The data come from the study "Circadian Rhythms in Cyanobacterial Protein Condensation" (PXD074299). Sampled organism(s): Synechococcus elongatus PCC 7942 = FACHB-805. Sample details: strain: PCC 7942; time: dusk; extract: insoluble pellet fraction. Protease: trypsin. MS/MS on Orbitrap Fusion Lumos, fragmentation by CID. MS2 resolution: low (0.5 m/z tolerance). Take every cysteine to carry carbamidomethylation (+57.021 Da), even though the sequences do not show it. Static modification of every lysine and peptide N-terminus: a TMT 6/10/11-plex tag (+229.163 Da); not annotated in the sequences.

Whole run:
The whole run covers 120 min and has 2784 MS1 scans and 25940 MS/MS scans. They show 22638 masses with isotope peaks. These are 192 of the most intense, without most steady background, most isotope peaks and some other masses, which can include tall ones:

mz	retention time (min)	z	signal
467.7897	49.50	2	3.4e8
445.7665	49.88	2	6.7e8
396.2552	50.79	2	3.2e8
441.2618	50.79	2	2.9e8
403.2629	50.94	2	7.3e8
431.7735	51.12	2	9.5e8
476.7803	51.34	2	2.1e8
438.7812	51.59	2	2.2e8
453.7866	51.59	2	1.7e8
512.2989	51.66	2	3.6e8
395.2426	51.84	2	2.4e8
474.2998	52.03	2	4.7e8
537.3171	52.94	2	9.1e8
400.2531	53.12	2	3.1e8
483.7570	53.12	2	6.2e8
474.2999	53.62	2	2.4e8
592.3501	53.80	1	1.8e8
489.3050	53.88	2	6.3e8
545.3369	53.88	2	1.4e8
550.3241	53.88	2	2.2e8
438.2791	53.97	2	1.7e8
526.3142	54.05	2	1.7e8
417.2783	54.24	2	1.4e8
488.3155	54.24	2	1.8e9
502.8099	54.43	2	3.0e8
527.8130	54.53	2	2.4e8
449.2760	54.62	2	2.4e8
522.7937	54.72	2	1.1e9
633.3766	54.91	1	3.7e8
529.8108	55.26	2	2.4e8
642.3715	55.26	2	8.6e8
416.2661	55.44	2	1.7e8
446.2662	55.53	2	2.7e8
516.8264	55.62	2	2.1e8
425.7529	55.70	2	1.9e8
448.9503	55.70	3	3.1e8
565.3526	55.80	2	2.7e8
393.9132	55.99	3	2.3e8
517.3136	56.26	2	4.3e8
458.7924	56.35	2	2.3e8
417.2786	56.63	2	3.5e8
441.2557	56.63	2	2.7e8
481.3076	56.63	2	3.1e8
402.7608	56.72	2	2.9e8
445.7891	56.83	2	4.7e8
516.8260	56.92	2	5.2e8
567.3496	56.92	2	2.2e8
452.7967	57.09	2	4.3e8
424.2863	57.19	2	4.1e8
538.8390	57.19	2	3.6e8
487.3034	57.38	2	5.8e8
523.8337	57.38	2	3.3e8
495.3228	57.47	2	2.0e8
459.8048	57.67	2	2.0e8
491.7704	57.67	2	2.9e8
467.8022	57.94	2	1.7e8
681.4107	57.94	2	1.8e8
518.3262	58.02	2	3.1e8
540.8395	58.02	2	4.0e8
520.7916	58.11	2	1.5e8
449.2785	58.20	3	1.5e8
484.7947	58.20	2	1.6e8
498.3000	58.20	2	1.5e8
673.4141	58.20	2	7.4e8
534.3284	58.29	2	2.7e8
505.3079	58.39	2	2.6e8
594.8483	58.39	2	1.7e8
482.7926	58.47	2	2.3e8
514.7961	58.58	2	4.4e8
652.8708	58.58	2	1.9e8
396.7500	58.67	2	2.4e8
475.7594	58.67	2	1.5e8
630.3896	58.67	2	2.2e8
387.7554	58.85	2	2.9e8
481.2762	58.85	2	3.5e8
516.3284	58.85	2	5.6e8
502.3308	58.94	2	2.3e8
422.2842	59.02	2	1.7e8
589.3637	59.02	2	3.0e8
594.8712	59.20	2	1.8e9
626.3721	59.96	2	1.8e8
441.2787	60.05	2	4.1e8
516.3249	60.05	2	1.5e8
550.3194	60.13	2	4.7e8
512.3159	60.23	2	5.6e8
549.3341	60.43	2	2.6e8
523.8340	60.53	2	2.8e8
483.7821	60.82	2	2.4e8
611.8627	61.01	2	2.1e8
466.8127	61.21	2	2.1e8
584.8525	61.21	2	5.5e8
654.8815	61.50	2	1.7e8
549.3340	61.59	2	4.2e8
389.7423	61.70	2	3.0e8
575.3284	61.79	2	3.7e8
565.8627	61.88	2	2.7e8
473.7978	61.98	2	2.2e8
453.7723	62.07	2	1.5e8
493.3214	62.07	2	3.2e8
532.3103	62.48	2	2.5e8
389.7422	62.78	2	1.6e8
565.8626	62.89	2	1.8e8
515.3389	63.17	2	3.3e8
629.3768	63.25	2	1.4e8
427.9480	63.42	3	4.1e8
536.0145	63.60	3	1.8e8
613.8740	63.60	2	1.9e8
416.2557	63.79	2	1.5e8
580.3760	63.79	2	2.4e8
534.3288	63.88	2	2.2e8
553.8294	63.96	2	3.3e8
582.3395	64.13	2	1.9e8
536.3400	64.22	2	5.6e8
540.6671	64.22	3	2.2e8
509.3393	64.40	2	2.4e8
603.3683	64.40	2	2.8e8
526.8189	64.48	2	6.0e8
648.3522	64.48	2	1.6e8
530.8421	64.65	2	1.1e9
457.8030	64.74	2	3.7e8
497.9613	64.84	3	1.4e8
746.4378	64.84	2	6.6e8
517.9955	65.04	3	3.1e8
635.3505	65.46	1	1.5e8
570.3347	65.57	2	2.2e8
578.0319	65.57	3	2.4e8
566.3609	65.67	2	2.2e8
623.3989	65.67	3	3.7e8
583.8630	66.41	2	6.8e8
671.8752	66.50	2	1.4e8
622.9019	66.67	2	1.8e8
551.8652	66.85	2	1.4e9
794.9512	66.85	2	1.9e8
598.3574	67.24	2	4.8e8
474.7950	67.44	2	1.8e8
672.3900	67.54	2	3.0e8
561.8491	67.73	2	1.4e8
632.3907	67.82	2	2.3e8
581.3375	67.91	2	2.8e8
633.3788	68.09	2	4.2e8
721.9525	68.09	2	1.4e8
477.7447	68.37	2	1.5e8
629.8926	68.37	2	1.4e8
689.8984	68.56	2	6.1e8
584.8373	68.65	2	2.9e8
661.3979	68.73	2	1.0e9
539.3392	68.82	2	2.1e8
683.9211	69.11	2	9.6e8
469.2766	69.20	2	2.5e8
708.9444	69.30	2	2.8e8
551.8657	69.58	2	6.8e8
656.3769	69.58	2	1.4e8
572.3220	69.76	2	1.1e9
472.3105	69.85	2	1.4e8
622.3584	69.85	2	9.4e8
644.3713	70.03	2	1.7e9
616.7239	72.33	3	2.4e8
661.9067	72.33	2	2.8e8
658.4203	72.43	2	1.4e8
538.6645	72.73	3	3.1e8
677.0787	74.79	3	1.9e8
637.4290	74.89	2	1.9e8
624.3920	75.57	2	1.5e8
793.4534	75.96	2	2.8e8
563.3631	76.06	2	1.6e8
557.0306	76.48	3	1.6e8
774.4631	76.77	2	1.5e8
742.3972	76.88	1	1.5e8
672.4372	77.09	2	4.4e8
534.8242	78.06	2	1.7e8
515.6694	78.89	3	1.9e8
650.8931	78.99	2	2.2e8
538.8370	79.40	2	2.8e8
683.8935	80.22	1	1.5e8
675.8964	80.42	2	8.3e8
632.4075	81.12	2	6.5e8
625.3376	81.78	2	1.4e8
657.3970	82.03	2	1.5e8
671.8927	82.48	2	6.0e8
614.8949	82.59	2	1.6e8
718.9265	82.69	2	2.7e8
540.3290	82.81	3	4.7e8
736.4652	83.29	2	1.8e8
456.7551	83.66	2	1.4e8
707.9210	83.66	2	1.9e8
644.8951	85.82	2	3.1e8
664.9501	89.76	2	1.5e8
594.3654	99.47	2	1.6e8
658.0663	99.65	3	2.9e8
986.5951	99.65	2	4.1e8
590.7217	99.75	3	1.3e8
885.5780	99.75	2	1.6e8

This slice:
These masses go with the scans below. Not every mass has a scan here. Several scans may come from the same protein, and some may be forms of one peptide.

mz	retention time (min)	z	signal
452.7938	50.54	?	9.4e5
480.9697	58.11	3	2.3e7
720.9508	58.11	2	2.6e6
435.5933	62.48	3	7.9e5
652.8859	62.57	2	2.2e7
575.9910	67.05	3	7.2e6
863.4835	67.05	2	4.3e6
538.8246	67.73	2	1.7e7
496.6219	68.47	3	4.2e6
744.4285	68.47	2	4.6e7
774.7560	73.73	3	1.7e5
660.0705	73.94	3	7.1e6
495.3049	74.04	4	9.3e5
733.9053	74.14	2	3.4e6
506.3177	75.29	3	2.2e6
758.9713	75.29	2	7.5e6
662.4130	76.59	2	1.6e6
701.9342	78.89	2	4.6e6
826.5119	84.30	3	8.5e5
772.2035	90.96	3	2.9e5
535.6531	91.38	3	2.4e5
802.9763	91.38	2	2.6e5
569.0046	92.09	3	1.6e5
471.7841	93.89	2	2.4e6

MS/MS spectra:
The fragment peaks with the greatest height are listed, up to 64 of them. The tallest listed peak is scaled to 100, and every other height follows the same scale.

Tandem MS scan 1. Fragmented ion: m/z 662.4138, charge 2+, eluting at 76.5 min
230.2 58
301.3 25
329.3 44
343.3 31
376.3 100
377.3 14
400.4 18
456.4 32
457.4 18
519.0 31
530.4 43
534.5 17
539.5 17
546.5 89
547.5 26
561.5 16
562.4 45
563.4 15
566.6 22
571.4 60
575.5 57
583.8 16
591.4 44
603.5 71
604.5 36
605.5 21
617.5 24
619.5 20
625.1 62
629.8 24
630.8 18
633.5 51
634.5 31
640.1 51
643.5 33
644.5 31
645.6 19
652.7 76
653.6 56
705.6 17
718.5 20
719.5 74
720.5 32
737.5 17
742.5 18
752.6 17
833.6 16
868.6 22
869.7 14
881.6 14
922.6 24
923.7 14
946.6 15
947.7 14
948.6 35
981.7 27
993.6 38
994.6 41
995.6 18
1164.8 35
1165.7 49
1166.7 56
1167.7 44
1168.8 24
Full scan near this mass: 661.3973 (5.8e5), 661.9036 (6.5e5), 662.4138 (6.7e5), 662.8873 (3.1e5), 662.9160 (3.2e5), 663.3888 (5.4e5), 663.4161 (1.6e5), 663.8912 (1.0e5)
Matched peaks:
mz,ion
376.3,y1 +K
705.6,y4 +TID
868.6,y5 +Y
981.7,y6 +L
343.3,b1 +I
456.4,b2 +L
619.5,b3 +Y
833.6,b5 +TI
948.6,b6 +D
591.4,a3
377.3,y1 isotope
869.7,y5 isotope
Suggested sequence: ILYTIDK
Conf.: highly likely
Source protein: AAA domain-containing protein (Synpcc7942_2392, Q31KJ7)

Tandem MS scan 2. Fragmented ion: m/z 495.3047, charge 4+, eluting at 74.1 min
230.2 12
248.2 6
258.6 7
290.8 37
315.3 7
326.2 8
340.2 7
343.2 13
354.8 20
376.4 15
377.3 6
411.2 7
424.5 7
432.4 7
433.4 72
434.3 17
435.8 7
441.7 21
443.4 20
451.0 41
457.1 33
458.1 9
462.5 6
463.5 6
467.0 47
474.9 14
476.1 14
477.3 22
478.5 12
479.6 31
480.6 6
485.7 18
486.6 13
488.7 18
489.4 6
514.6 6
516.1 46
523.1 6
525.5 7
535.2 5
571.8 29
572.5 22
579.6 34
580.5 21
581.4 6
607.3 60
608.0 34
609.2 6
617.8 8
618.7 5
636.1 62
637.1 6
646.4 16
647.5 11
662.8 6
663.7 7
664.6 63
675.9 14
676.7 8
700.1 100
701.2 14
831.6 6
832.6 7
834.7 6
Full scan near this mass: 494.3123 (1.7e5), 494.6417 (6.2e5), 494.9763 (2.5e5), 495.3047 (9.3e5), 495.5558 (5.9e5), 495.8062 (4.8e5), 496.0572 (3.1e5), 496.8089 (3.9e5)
Matched peaks:
mz,ion
376.4,y1 +K
433.4,y2 +G
290.8,y3++ +M[+15.9949]
354.8,y5++ +GA
523.1,b6++
579.6,b7++ +I
636.1,b8++ +L
664.6,b9++ +G
700.1,b10++ +A
377.3,y1 isotope
434.3,y2 isotope
Suggested sequence: KGELSAILGAM[+15.9949]GK
Conf.: almost certain
Source protein: Phenylalanine--tRNA ligase alpha subunit (pheS, Q31LH5)

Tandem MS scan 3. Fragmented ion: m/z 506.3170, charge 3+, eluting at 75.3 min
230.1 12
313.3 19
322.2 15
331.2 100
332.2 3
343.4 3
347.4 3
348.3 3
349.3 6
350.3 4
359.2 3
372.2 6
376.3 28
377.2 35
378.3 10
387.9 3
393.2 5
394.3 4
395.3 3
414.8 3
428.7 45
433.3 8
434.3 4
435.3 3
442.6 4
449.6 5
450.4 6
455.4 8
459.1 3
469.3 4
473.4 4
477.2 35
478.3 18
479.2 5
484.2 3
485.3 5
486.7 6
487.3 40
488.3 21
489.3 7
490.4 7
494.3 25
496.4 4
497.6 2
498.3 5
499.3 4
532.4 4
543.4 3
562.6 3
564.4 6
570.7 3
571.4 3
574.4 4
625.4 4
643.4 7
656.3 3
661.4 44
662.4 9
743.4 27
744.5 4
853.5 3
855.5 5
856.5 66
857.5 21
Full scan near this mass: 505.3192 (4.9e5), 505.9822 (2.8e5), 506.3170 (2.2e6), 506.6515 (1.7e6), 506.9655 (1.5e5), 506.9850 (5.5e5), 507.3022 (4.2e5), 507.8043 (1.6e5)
Matched peaks:
mz,ion
376.3,y1 +K
477.2,y2 +T
564.4,y3 +S
661.4,y4 +P
331.2,y4++
743.4,b5
372.2,b5++
856.5,b6 +I
428.7,b6++
359.2,y1-NH3
643.4,y4-H2O
662.4,y4 isotope
744.5,b5 isotope
857.5,b6 isotope
Suggested sequence: LTDLAIPSTK
Conf.: almost certain
Source protein: Iron-regulated ABC transporter permease protein SufD (Synpcc7942_1737, Q31MF2)

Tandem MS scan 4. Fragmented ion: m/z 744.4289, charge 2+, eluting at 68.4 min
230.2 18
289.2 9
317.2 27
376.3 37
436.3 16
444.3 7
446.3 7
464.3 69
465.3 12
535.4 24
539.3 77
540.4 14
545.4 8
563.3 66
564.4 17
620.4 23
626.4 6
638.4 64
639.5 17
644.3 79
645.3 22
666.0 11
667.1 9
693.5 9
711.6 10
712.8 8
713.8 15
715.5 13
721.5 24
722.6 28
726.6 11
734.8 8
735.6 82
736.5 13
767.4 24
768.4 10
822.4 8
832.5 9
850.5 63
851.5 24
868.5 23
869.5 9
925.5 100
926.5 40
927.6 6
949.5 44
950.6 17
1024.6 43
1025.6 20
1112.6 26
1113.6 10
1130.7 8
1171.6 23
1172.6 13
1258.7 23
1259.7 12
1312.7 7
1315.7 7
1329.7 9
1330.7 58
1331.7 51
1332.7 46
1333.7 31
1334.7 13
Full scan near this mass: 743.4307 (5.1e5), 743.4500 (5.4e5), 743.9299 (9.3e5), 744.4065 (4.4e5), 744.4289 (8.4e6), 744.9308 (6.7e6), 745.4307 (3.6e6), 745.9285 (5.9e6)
Matched peaks:
mz,ion
376.3,y1 +K
539.3,y2 +Y
638.4,y3 +V
767.4,y4 +E
868.5,y5 +T
925.5,y6 +G
1024.6,y7 +V
1171.6,y8 +F
317.2,b1 +S
464.3,b2 +F
563.3,b3 +V
620.4,b4 +G
721.5,b5 +T
850.5,b6 +E
949.5,b7 +V
1112.6,b8 +Y
446.3,b2-H2O
545.4,b3-H2O
832.5,b6-H2O
289.2,a1
436.3,a2
535.4,a3
693.5,a5
822.4,a6
735.6,precursor-H2O++
465.3,b2 isotope
540.4,y2 isotope
564.4,b3 isotope
639.5,y3 isotope
768.4,y4 isotope
869.5,y5 isotope
926.5,y6 isotope
950.6,b7 isotope
1025.6,y7 isotope
1113.6,b8 isotope
1172.6,y8 isotope
Suggested sequence: SFVGTEVYK
Conf.: almost certain
Source protein: D-3-phosphoglycerate dehydrogenase (Synpcc7942_1501, Q31N38)

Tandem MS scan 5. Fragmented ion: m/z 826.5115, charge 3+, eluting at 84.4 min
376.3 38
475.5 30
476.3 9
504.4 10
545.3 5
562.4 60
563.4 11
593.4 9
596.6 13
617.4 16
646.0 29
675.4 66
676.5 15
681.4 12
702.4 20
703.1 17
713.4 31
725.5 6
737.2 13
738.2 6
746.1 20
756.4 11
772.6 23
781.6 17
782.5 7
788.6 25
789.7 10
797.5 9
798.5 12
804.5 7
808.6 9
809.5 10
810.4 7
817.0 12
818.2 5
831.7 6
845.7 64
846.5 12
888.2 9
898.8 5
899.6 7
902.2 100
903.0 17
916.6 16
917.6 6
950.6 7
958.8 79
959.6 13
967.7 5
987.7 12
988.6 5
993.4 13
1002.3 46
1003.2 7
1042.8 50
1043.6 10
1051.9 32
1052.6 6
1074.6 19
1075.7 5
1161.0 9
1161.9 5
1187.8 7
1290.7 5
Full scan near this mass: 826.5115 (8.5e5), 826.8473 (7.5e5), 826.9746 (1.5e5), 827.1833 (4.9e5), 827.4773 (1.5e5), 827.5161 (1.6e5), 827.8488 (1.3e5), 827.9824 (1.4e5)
Matched peaks:
mz,ion
376.3,y1 +K
475.5,y2 +V
562.4,y3 +S
675.4,y4 +L
788.6,y5 +L
916.6,y6 +Q
987.7,y7 +A
1074.6,y8 +S
1187.8,y9 +L
681.4,b4
950.6,b7 +PGD
596.6,b9++ +QL
1290.7,b10 +V
646.0,b10++
702.4,b11++ +L
746.1,b12++ +S
781.6,b13++ +A
845.7,b14++ +Q
902.2,b15++ +L
958.8,b16++ +L
1002.3,b17++ +S
1051.9,b18++ +V
545.3,y3-NH3
737.2,b12-H2O++
772.6,b13-H2O++
1042.8,b18-H2O++
563.4,y3 isotope
676.5,y4 isotope
789.7,y5 isotope
917.6,y6 isotope
988.6,y7 isotope
1075.7,y8 isotope
Suggested sequence: RPVVPGDQLVLSAQLLSVK
Conf.: almost certain
Source protein: 3-hydroxyacyl-[acyl-carrier-protein] dehydratase FabZ (fabZ, Q31PQ9)

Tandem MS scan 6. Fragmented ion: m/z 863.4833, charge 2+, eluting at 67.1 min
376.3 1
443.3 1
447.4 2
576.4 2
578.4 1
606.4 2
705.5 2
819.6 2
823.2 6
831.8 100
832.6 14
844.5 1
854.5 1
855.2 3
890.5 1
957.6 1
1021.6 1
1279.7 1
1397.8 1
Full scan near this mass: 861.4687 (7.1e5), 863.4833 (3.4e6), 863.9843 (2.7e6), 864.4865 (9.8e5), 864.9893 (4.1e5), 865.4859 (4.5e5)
Matched peaks:
mz,ion
376.3,y1 +K
447.4,y2 +A
576.4,y3 +E
443.3,b2 +VN
606.4,b3 +Y
705.5,b4 +V
1279.7,b9
578.4,a3
Suggested sequence: VNYVNAM[+15.9949]IEAK
Conf.: highly likely
Source protein: D-3-phosphoglycerate dehydrogenase (Synpcc7942_1501, Q31N38)

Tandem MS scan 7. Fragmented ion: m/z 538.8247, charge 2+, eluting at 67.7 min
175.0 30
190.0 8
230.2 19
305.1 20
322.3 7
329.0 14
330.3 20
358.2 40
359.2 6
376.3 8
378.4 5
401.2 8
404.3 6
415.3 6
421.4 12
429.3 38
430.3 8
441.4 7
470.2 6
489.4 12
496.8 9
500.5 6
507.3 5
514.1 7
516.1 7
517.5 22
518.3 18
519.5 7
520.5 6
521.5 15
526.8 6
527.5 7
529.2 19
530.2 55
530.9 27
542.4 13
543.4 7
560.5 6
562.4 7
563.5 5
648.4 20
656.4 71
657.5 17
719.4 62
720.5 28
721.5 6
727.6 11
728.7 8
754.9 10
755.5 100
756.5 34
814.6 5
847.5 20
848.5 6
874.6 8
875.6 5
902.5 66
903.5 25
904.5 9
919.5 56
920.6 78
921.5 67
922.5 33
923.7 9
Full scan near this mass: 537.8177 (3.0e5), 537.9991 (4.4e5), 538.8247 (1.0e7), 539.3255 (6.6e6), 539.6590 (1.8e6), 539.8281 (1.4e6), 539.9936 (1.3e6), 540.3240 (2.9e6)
Matched peaks:
mz,ion
175.0,y1 +R
322.3,y2 +F
421.4,y3 +V
648.4,y5 +LN
719.4,y6 +A
358.2,b1 +Q
429.3,b2 +A
542.4,b3 +L
656.4,b4 +N
755.5,b5 +V
902.5,b6 +F
305.1,y2-NH3
330.3,a1
401.2,a2
874.6,a6
530.2,precursor-H2O++
359.2,b1 isotope
430.3,b2 isotope
657.5,b4 isotope
720.5,y6 isotope
756.5,b5 isotope
903.5,b6 isotope
Suggested sequence: QALNVFR
Conf.: almost certain
Source protein: Tryptophan synthase beta chain (trpB, Q31L96)

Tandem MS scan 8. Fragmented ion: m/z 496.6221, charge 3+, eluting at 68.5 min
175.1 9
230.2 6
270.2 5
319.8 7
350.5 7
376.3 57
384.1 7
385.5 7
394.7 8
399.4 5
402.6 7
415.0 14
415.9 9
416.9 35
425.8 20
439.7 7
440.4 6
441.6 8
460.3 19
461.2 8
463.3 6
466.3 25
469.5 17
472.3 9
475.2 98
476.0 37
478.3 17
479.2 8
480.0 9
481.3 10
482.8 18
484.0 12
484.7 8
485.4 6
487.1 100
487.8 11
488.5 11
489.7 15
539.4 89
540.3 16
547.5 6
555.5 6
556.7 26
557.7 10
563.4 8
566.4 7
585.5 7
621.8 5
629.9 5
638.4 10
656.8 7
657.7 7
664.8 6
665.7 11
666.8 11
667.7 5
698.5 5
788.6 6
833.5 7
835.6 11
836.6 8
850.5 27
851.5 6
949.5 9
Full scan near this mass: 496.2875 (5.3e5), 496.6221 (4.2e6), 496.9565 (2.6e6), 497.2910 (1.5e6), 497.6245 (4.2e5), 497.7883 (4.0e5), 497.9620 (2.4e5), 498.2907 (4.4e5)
Same neutral mass as scan 4, in a different charge state and at about the same time. Shared peaks include scan 4's b3, b6, b7, y1, y2 and y3.
Matched peaks:
mz,ion
376.3,y1 +K
539.4,y2 +Y
270.2,y2++
638.4,y3 +V
319.8,y3++
463.3,y6++ +GTE
563.4,b3 +SFV
850.5,b6 +GTE
949.5,b7 +V
475.2,b7++
556.7,b8++ +Y
416.9,b6-H2O++
466.3,b7-H2O++
425.8,b6++ or y5-H2O++
540.3,y2 isotope
Suggested sequence: SFVGTEVYK
Conf.: almost certain
Source protein: D-3-phosphoglycerate dehydrogenase (Synpcc7942_1501, Q31N38)

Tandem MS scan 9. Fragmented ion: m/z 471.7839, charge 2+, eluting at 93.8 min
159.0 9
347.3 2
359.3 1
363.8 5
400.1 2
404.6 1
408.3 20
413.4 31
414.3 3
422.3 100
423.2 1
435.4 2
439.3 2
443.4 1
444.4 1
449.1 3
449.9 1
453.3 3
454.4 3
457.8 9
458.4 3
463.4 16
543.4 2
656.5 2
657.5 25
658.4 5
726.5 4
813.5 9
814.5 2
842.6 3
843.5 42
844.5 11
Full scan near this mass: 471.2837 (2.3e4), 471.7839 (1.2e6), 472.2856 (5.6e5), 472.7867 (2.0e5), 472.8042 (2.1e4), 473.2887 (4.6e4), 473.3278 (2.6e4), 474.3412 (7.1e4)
Matched peaks: nothing assigned
Suggested sequence: no reliable match

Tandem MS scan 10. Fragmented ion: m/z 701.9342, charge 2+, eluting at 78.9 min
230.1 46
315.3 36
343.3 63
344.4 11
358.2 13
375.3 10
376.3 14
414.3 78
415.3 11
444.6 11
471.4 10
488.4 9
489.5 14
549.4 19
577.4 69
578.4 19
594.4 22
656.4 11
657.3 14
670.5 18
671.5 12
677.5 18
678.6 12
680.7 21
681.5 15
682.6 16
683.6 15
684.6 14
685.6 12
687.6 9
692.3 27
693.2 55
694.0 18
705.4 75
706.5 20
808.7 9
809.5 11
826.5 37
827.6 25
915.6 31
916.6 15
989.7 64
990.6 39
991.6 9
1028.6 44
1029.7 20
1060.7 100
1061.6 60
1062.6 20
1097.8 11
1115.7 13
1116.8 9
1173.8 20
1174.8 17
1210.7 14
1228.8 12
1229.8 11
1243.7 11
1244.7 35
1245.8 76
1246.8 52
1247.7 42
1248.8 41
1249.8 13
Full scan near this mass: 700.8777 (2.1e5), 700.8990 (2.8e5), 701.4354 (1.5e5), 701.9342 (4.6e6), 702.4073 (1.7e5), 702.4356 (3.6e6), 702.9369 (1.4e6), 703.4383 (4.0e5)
Matched peaks:
mz,ion
375.3,y3 +SLR
488.4,y4 +I
826.5,y7 +QPI
989.7,y8 +Y
1060.7,y9 +A
343.3,b1 +L
414.3,b2 +A
577.4,b3 +Y
705.4,b4 +Q
915.6,b6 +PI
1028.6,b7 +I
1115.7,b8 +S
1228.8,b9 +L
358.2,y3-NH3
809.5,y7-NH3
1097.8,b8-H2O
1210.7,b9-H2O
315.3,a1
549.4,a3
677.5,a4
693.2,precursor-H2O++
415.3,b2 isotope
578.4,b3 isotope
706.5,b4 isotope
827.6,y7 isotope
916.6,b6 isotope
990.6,y8 isotope
1029.7,b7 isotope
1061.6,y9 isotope
1116.8,b8 isotope
1229.8,b9 isotope
Suggested sequence: LAYQPIISLR
Conf.: almost certain
Source protein: Diguanylate cyclase/phosphodiesterase (Synpcc7942_0816, Q31Q21)

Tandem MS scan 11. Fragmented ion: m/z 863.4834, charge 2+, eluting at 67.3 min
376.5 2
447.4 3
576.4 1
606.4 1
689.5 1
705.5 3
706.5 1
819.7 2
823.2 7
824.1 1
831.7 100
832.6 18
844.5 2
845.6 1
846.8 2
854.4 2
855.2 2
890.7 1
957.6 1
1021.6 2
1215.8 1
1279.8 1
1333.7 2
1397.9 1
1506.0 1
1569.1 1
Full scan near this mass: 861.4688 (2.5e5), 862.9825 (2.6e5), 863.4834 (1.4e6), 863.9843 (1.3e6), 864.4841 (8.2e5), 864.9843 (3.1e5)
The same precursor as scan 6 and at about the same time. Recurring here: that scan's b3, b4, b9 and y2.
Matched peaks:
mz,ion
447.4,y2 +AK
689.5,y4 +IE
606.4,b3 +VNY
705.5,b4 +V
1279.8,b9
706.5,b4 isotope
Suggested sequence: VNYVNAM[+15.9949]IEAK
Conf.: highly likely
Source protein: D-3-phosphoglycerate dehydrogenase (Synpcc7942_1501, Q31N38)

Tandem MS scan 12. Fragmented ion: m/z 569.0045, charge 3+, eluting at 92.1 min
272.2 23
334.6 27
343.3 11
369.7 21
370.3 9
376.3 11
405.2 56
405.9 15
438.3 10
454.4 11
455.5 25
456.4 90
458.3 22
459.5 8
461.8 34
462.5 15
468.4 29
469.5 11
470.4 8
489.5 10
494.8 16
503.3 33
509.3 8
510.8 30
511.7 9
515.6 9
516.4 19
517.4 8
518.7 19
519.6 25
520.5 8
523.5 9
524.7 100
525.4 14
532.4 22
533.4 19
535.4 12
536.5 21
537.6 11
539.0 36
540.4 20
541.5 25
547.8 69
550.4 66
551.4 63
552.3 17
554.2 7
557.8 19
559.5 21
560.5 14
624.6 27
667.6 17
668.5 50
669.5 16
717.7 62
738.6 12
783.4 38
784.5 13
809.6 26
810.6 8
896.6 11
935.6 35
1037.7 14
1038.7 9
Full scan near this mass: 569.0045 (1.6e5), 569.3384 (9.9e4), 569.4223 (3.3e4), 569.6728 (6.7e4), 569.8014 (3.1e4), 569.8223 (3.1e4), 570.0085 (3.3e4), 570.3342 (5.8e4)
Matched peaks:
mz,ion
272.2,y2 +PR
458.3,y3 +W
668.5,y5 +PL
783.4,y6 +D
896.6,y7 +L
455.5,b2 +QP
667.6,b4 +IV
738.6,b5 +A
809.6,b6 +A
405.2,b6++
461.8,b7++ +L
1037.7,b8 +D
519.6,b8++
624.6,b10++ +PL
717.7,b11++ +W
438.3,b2-NH3
540.4,a3
459.5,y3 isotope
669.5,y5 isotope
784.5,y6 isotope
810.6,b6 isotope
Suggested sequence: QPIVAALDPLWPR
Conf.: almost certain
Source protein: Arogenate dehydrogenase (NADP) (Synpcc7942_0660, Q31QH7)

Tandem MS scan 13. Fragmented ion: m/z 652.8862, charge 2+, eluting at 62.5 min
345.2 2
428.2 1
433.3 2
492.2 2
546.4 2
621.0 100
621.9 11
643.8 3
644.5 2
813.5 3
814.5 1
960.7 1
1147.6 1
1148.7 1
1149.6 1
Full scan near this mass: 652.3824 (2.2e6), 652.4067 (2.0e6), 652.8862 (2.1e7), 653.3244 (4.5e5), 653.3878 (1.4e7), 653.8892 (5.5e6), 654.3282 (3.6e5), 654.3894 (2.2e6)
Matched peaks:
mz,ion
433.3,y2 +GK
546.4,y3 +I
813.5,y6 +PGI
345.2,b1 +D
492.2,b2 +M[+15.9949]
643.8,precursor-H2O++
814.5,y6 isotope
Suggested sequence: DM[+15.9949]PGIIGK
Conf.: highly likely
Source protein: D-3-phosphoglycerate dehydrogenase (Synpcc7942_1501, Q31N38)

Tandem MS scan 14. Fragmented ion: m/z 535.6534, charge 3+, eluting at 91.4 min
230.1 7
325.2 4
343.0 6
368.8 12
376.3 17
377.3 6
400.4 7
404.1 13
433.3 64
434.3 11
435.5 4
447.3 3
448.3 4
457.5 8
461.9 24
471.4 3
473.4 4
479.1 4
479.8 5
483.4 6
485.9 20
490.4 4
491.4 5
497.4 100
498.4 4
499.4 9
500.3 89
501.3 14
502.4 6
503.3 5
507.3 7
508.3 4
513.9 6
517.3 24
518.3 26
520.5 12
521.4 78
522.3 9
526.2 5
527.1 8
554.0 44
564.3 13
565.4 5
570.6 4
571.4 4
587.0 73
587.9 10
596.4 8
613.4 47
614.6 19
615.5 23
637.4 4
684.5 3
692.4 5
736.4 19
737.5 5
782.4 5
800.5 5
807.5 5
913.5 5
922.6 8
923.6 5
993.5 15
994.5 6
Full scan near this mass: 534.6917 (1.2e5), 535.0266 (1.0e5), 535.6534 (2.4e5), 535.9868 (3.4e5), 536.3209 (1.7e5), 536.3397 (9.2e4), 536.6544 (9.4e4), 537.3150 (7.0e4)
Matched peaks:
mz,ion
376.3,y1 +K
433.3,y2 +G
564.3,y3 +M
692.4,y5 +GA
800.5,b6
913.5,b7 +L
485.9,b8++ +G
521.4,b9++ +A
587.0,b10++ +M
615.5,b11++ +G
377.3,y1 isotope
434.3,y2 isotope
565.4,y3 isotope
Suggested sequence: GELSAILGAMGK
Conf.: highly likely
Source protein: Phenylalanine--tRNA ligase alpha subunit (pheS, Q31LH5)

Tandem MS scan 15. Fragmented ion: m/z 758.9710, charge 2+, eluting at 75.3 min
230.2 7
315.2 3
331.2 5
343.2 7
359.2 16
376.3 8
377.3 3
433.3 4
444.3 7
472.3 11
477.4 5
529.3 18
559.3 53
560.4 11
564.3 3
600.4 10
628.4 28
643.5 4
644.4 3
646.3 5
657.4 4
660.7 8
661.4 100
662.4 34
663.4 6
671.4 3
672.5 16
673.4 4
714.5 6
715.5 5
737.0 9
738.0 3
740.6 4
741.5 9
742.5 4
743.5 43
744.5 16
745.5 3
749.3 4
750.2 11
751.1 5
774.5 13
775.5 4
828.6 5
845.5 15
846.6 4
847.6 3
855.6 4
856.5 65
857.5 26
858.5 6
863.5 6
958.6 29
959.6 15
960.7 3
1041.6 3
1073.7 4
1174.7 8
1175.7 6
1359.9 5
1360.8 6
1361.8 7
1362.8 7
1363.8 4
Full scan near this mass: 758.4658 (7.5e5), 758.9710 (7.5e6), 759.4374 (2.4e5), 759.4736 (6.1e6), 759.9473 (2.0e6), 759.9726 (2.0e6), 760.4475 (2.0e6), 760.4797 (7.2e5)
Same neutral mass as scan 3, in a different charge state and at about the same time. Shared peaks include that scan's b5, b6, y1, y2, y3 and y4.
Matched peaks:
mz,ion
376.3,y1 +K
477.4,y2 +T
564.3,y3 +S
661.4,y4 +P
774.5,y5 +I
845.5,y6 +A
958.6,y7 +L
1073.7,y8 +D
1174.7,y9 +T
343.2,b1 +L
444.3,b2 +T
559.3,b3 +D
672.5,b4 +L
743.5,b5 +A
856.5,b6 +I
359.2,y1-NH3
643.5,y4-H2O
315.2,a1
750.2,precursor-H2O++
560.4,b3 isotope
662.4,y4 isotope
673.4,b4 isotope
744.5,b5 isotope
775.5,y5 isotope
846.6,y6 isotope
857.5,b6 isotope
959.6,y7 isotope
1175.7,y9 isotope
Suggested sequence: LTDLAIPSTK
Conf.: almost certain
Source protein: Iron-regulated ABC transporter permease protein SufD (Synpcc7942_1737, Q31MF2)

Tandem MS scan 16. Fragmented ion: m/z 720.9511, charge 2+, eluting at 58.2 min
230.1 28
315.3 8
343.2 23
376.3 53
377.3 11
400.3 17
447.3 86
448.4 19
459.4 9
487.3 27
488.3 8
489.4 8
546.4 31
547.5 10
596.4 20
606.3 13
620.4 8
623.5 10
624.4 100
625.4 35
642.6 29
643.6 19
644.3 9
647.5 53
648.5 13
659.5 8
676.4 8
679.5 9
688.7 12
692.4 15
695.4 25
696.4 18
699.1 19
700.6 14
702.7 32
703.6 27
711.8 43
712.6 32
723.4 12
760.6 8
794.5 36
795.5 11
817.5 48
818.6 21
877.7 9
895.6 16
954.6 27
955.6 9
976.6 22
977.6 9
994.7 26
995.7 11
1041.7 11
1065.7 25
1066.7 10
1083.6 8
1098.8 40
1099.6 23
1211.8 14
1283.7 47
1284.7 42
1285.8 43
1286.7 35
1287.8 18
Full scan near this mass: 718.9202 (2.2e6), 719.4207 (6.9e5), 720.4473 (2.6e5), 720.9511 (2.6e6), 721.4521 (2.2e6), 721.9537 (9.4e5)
Matched peaks:
mz,ion
376.3,y1 +K
447.3,y2 +A
546.4,y3 +V
647.5,y4 +T
817.5,y6 +VA
954.6,y7 +H
1041.7,y8 +S
1098.8,y9 +G
343.2,b1 +I
400.3,b2 +G
487.3,b3 +S
624.4,b4 +H
723.4,b5 +V
794.5,b6 +A
895.6,b7 +T
994.7,b8 +V
1065.7,b9 +A
606.3,b4-H2O
976.6,b8-H2O
315.3,a1
459.4,a3
596.4,a4
711.8,precursor-H2O++
377.3,y1 isotope
448.4,y2 isotope
488.3,b3 isotope
547.5,y3 isotope
625.4,b4 isotope
648.5,y4 isotope
795.5,b6 isotope
818.6,y6 isotope
955.6,y7 isotope
977.6,b8-H2O isotope
995.7,b8 isotope
1066.7,b9 isotope
1099.6,y9 isotope
Suggested sequence: IGSHVATVAK
Conf.: almost certain
Source protein: D-3-phosphoglycerate dehydrogenase (Synpcc7942_1501, Q31N38)

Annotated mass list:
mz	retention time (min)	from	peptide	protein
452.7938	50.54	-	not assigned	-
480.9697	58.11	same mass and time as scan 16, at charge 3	IGSHVATVAK	D-3-phosphoglycerate dehydrogenase (Q31N38)
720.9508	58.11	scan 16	IGSHVATVAK	D-3-phosphoglycerate dehydrogenase (Q31N38)
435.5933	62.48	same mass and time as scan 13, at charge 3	DM[+15.9949]PGIIGK	D-3-phosphoglycerate dehydrogenase (Q31N38)
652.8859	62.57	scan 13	DM[+15.9949]PGIIGK	D-3-phosphoglycerate dehydrogenase (Q31N38)
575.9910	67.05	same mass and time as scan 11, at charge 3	VNYVNAM[+15.9949]IEAK	D-3-phosphoglycerate dehydrogenase (Q31N38)
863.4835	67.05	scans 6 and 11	VNYVNAM[+15.9949]IEAK	D-3-phosphoglycerate dehydrogenase (Q31N38)
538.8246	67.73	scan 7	QALNVFR	trpB
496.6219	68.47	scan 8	SFVGTEVYK	D-3-phosphoglycerate dehydrogenase (Q31N38)
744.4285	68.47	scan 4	SFVGTEVYK	D-3-phosphoglycerate dehydrogenase (Q31N38)
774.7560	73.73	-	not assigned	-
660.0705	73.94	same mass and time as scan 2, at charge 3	KGELSAILGAM[+15.9949]GK	pheS
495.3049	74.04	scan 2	KGELSAILGAM[+15.9949]GK	pheS
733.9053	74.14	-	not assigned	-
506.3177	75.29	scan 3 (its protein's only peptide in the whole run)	LTDLAIPSTK	Iron-regulated ABC transporter permease protein SufD (Q31MF2) (rests on one peptide)
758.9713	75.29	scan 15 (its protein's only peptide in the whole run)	LTDLAIPSTK	Iron-regulated ABC transporter permease protein SufD (Q31MF2) (rests on one peptide)
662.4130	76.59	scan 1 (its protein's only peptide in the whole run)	ILYTIDK	AAA domain-containing protein (Q31KJ7) (rests on one peptide)
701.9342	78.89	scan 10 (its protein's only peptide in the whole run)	LAYQPIISLR	Diguanylate cyclase/phosphodiesterase (Q31Q21) (rests on one peptide)
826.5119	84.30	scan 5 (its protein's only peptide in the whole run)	RPVVPGDQLVLSAQLLSVK	fabZ (rests on one peptide)
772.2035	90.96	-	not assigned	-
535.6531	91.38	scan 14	GELSAILGAMGK	pheS
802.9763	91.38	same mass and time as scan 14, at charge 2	GELSAILGAMGK	pheS
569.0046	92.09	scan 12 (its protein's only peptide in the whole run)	QPIVAALDPLWPR	Arogenate dehydrogenase (NADP) (Q31QH7) (rests on one peptide)
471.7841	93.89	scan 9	not assigned	-

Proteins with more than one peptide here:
- Scans 2 and 14: 2 peptides of Phenylalanine--tRNA ligase alpha subunit (pheS, Q31LH5). These scans cover residues 43-55 of its 333 residues.
- Scans 4, 6, 8, 11, 13 and 16: 4 peptides of D-3-phosphoglycerate dehydrogenase (Synpcc7942_1501, Q31N38). These scans cover residues 148-156, 167-176, 400-410 and 481-488 of its 546 residues.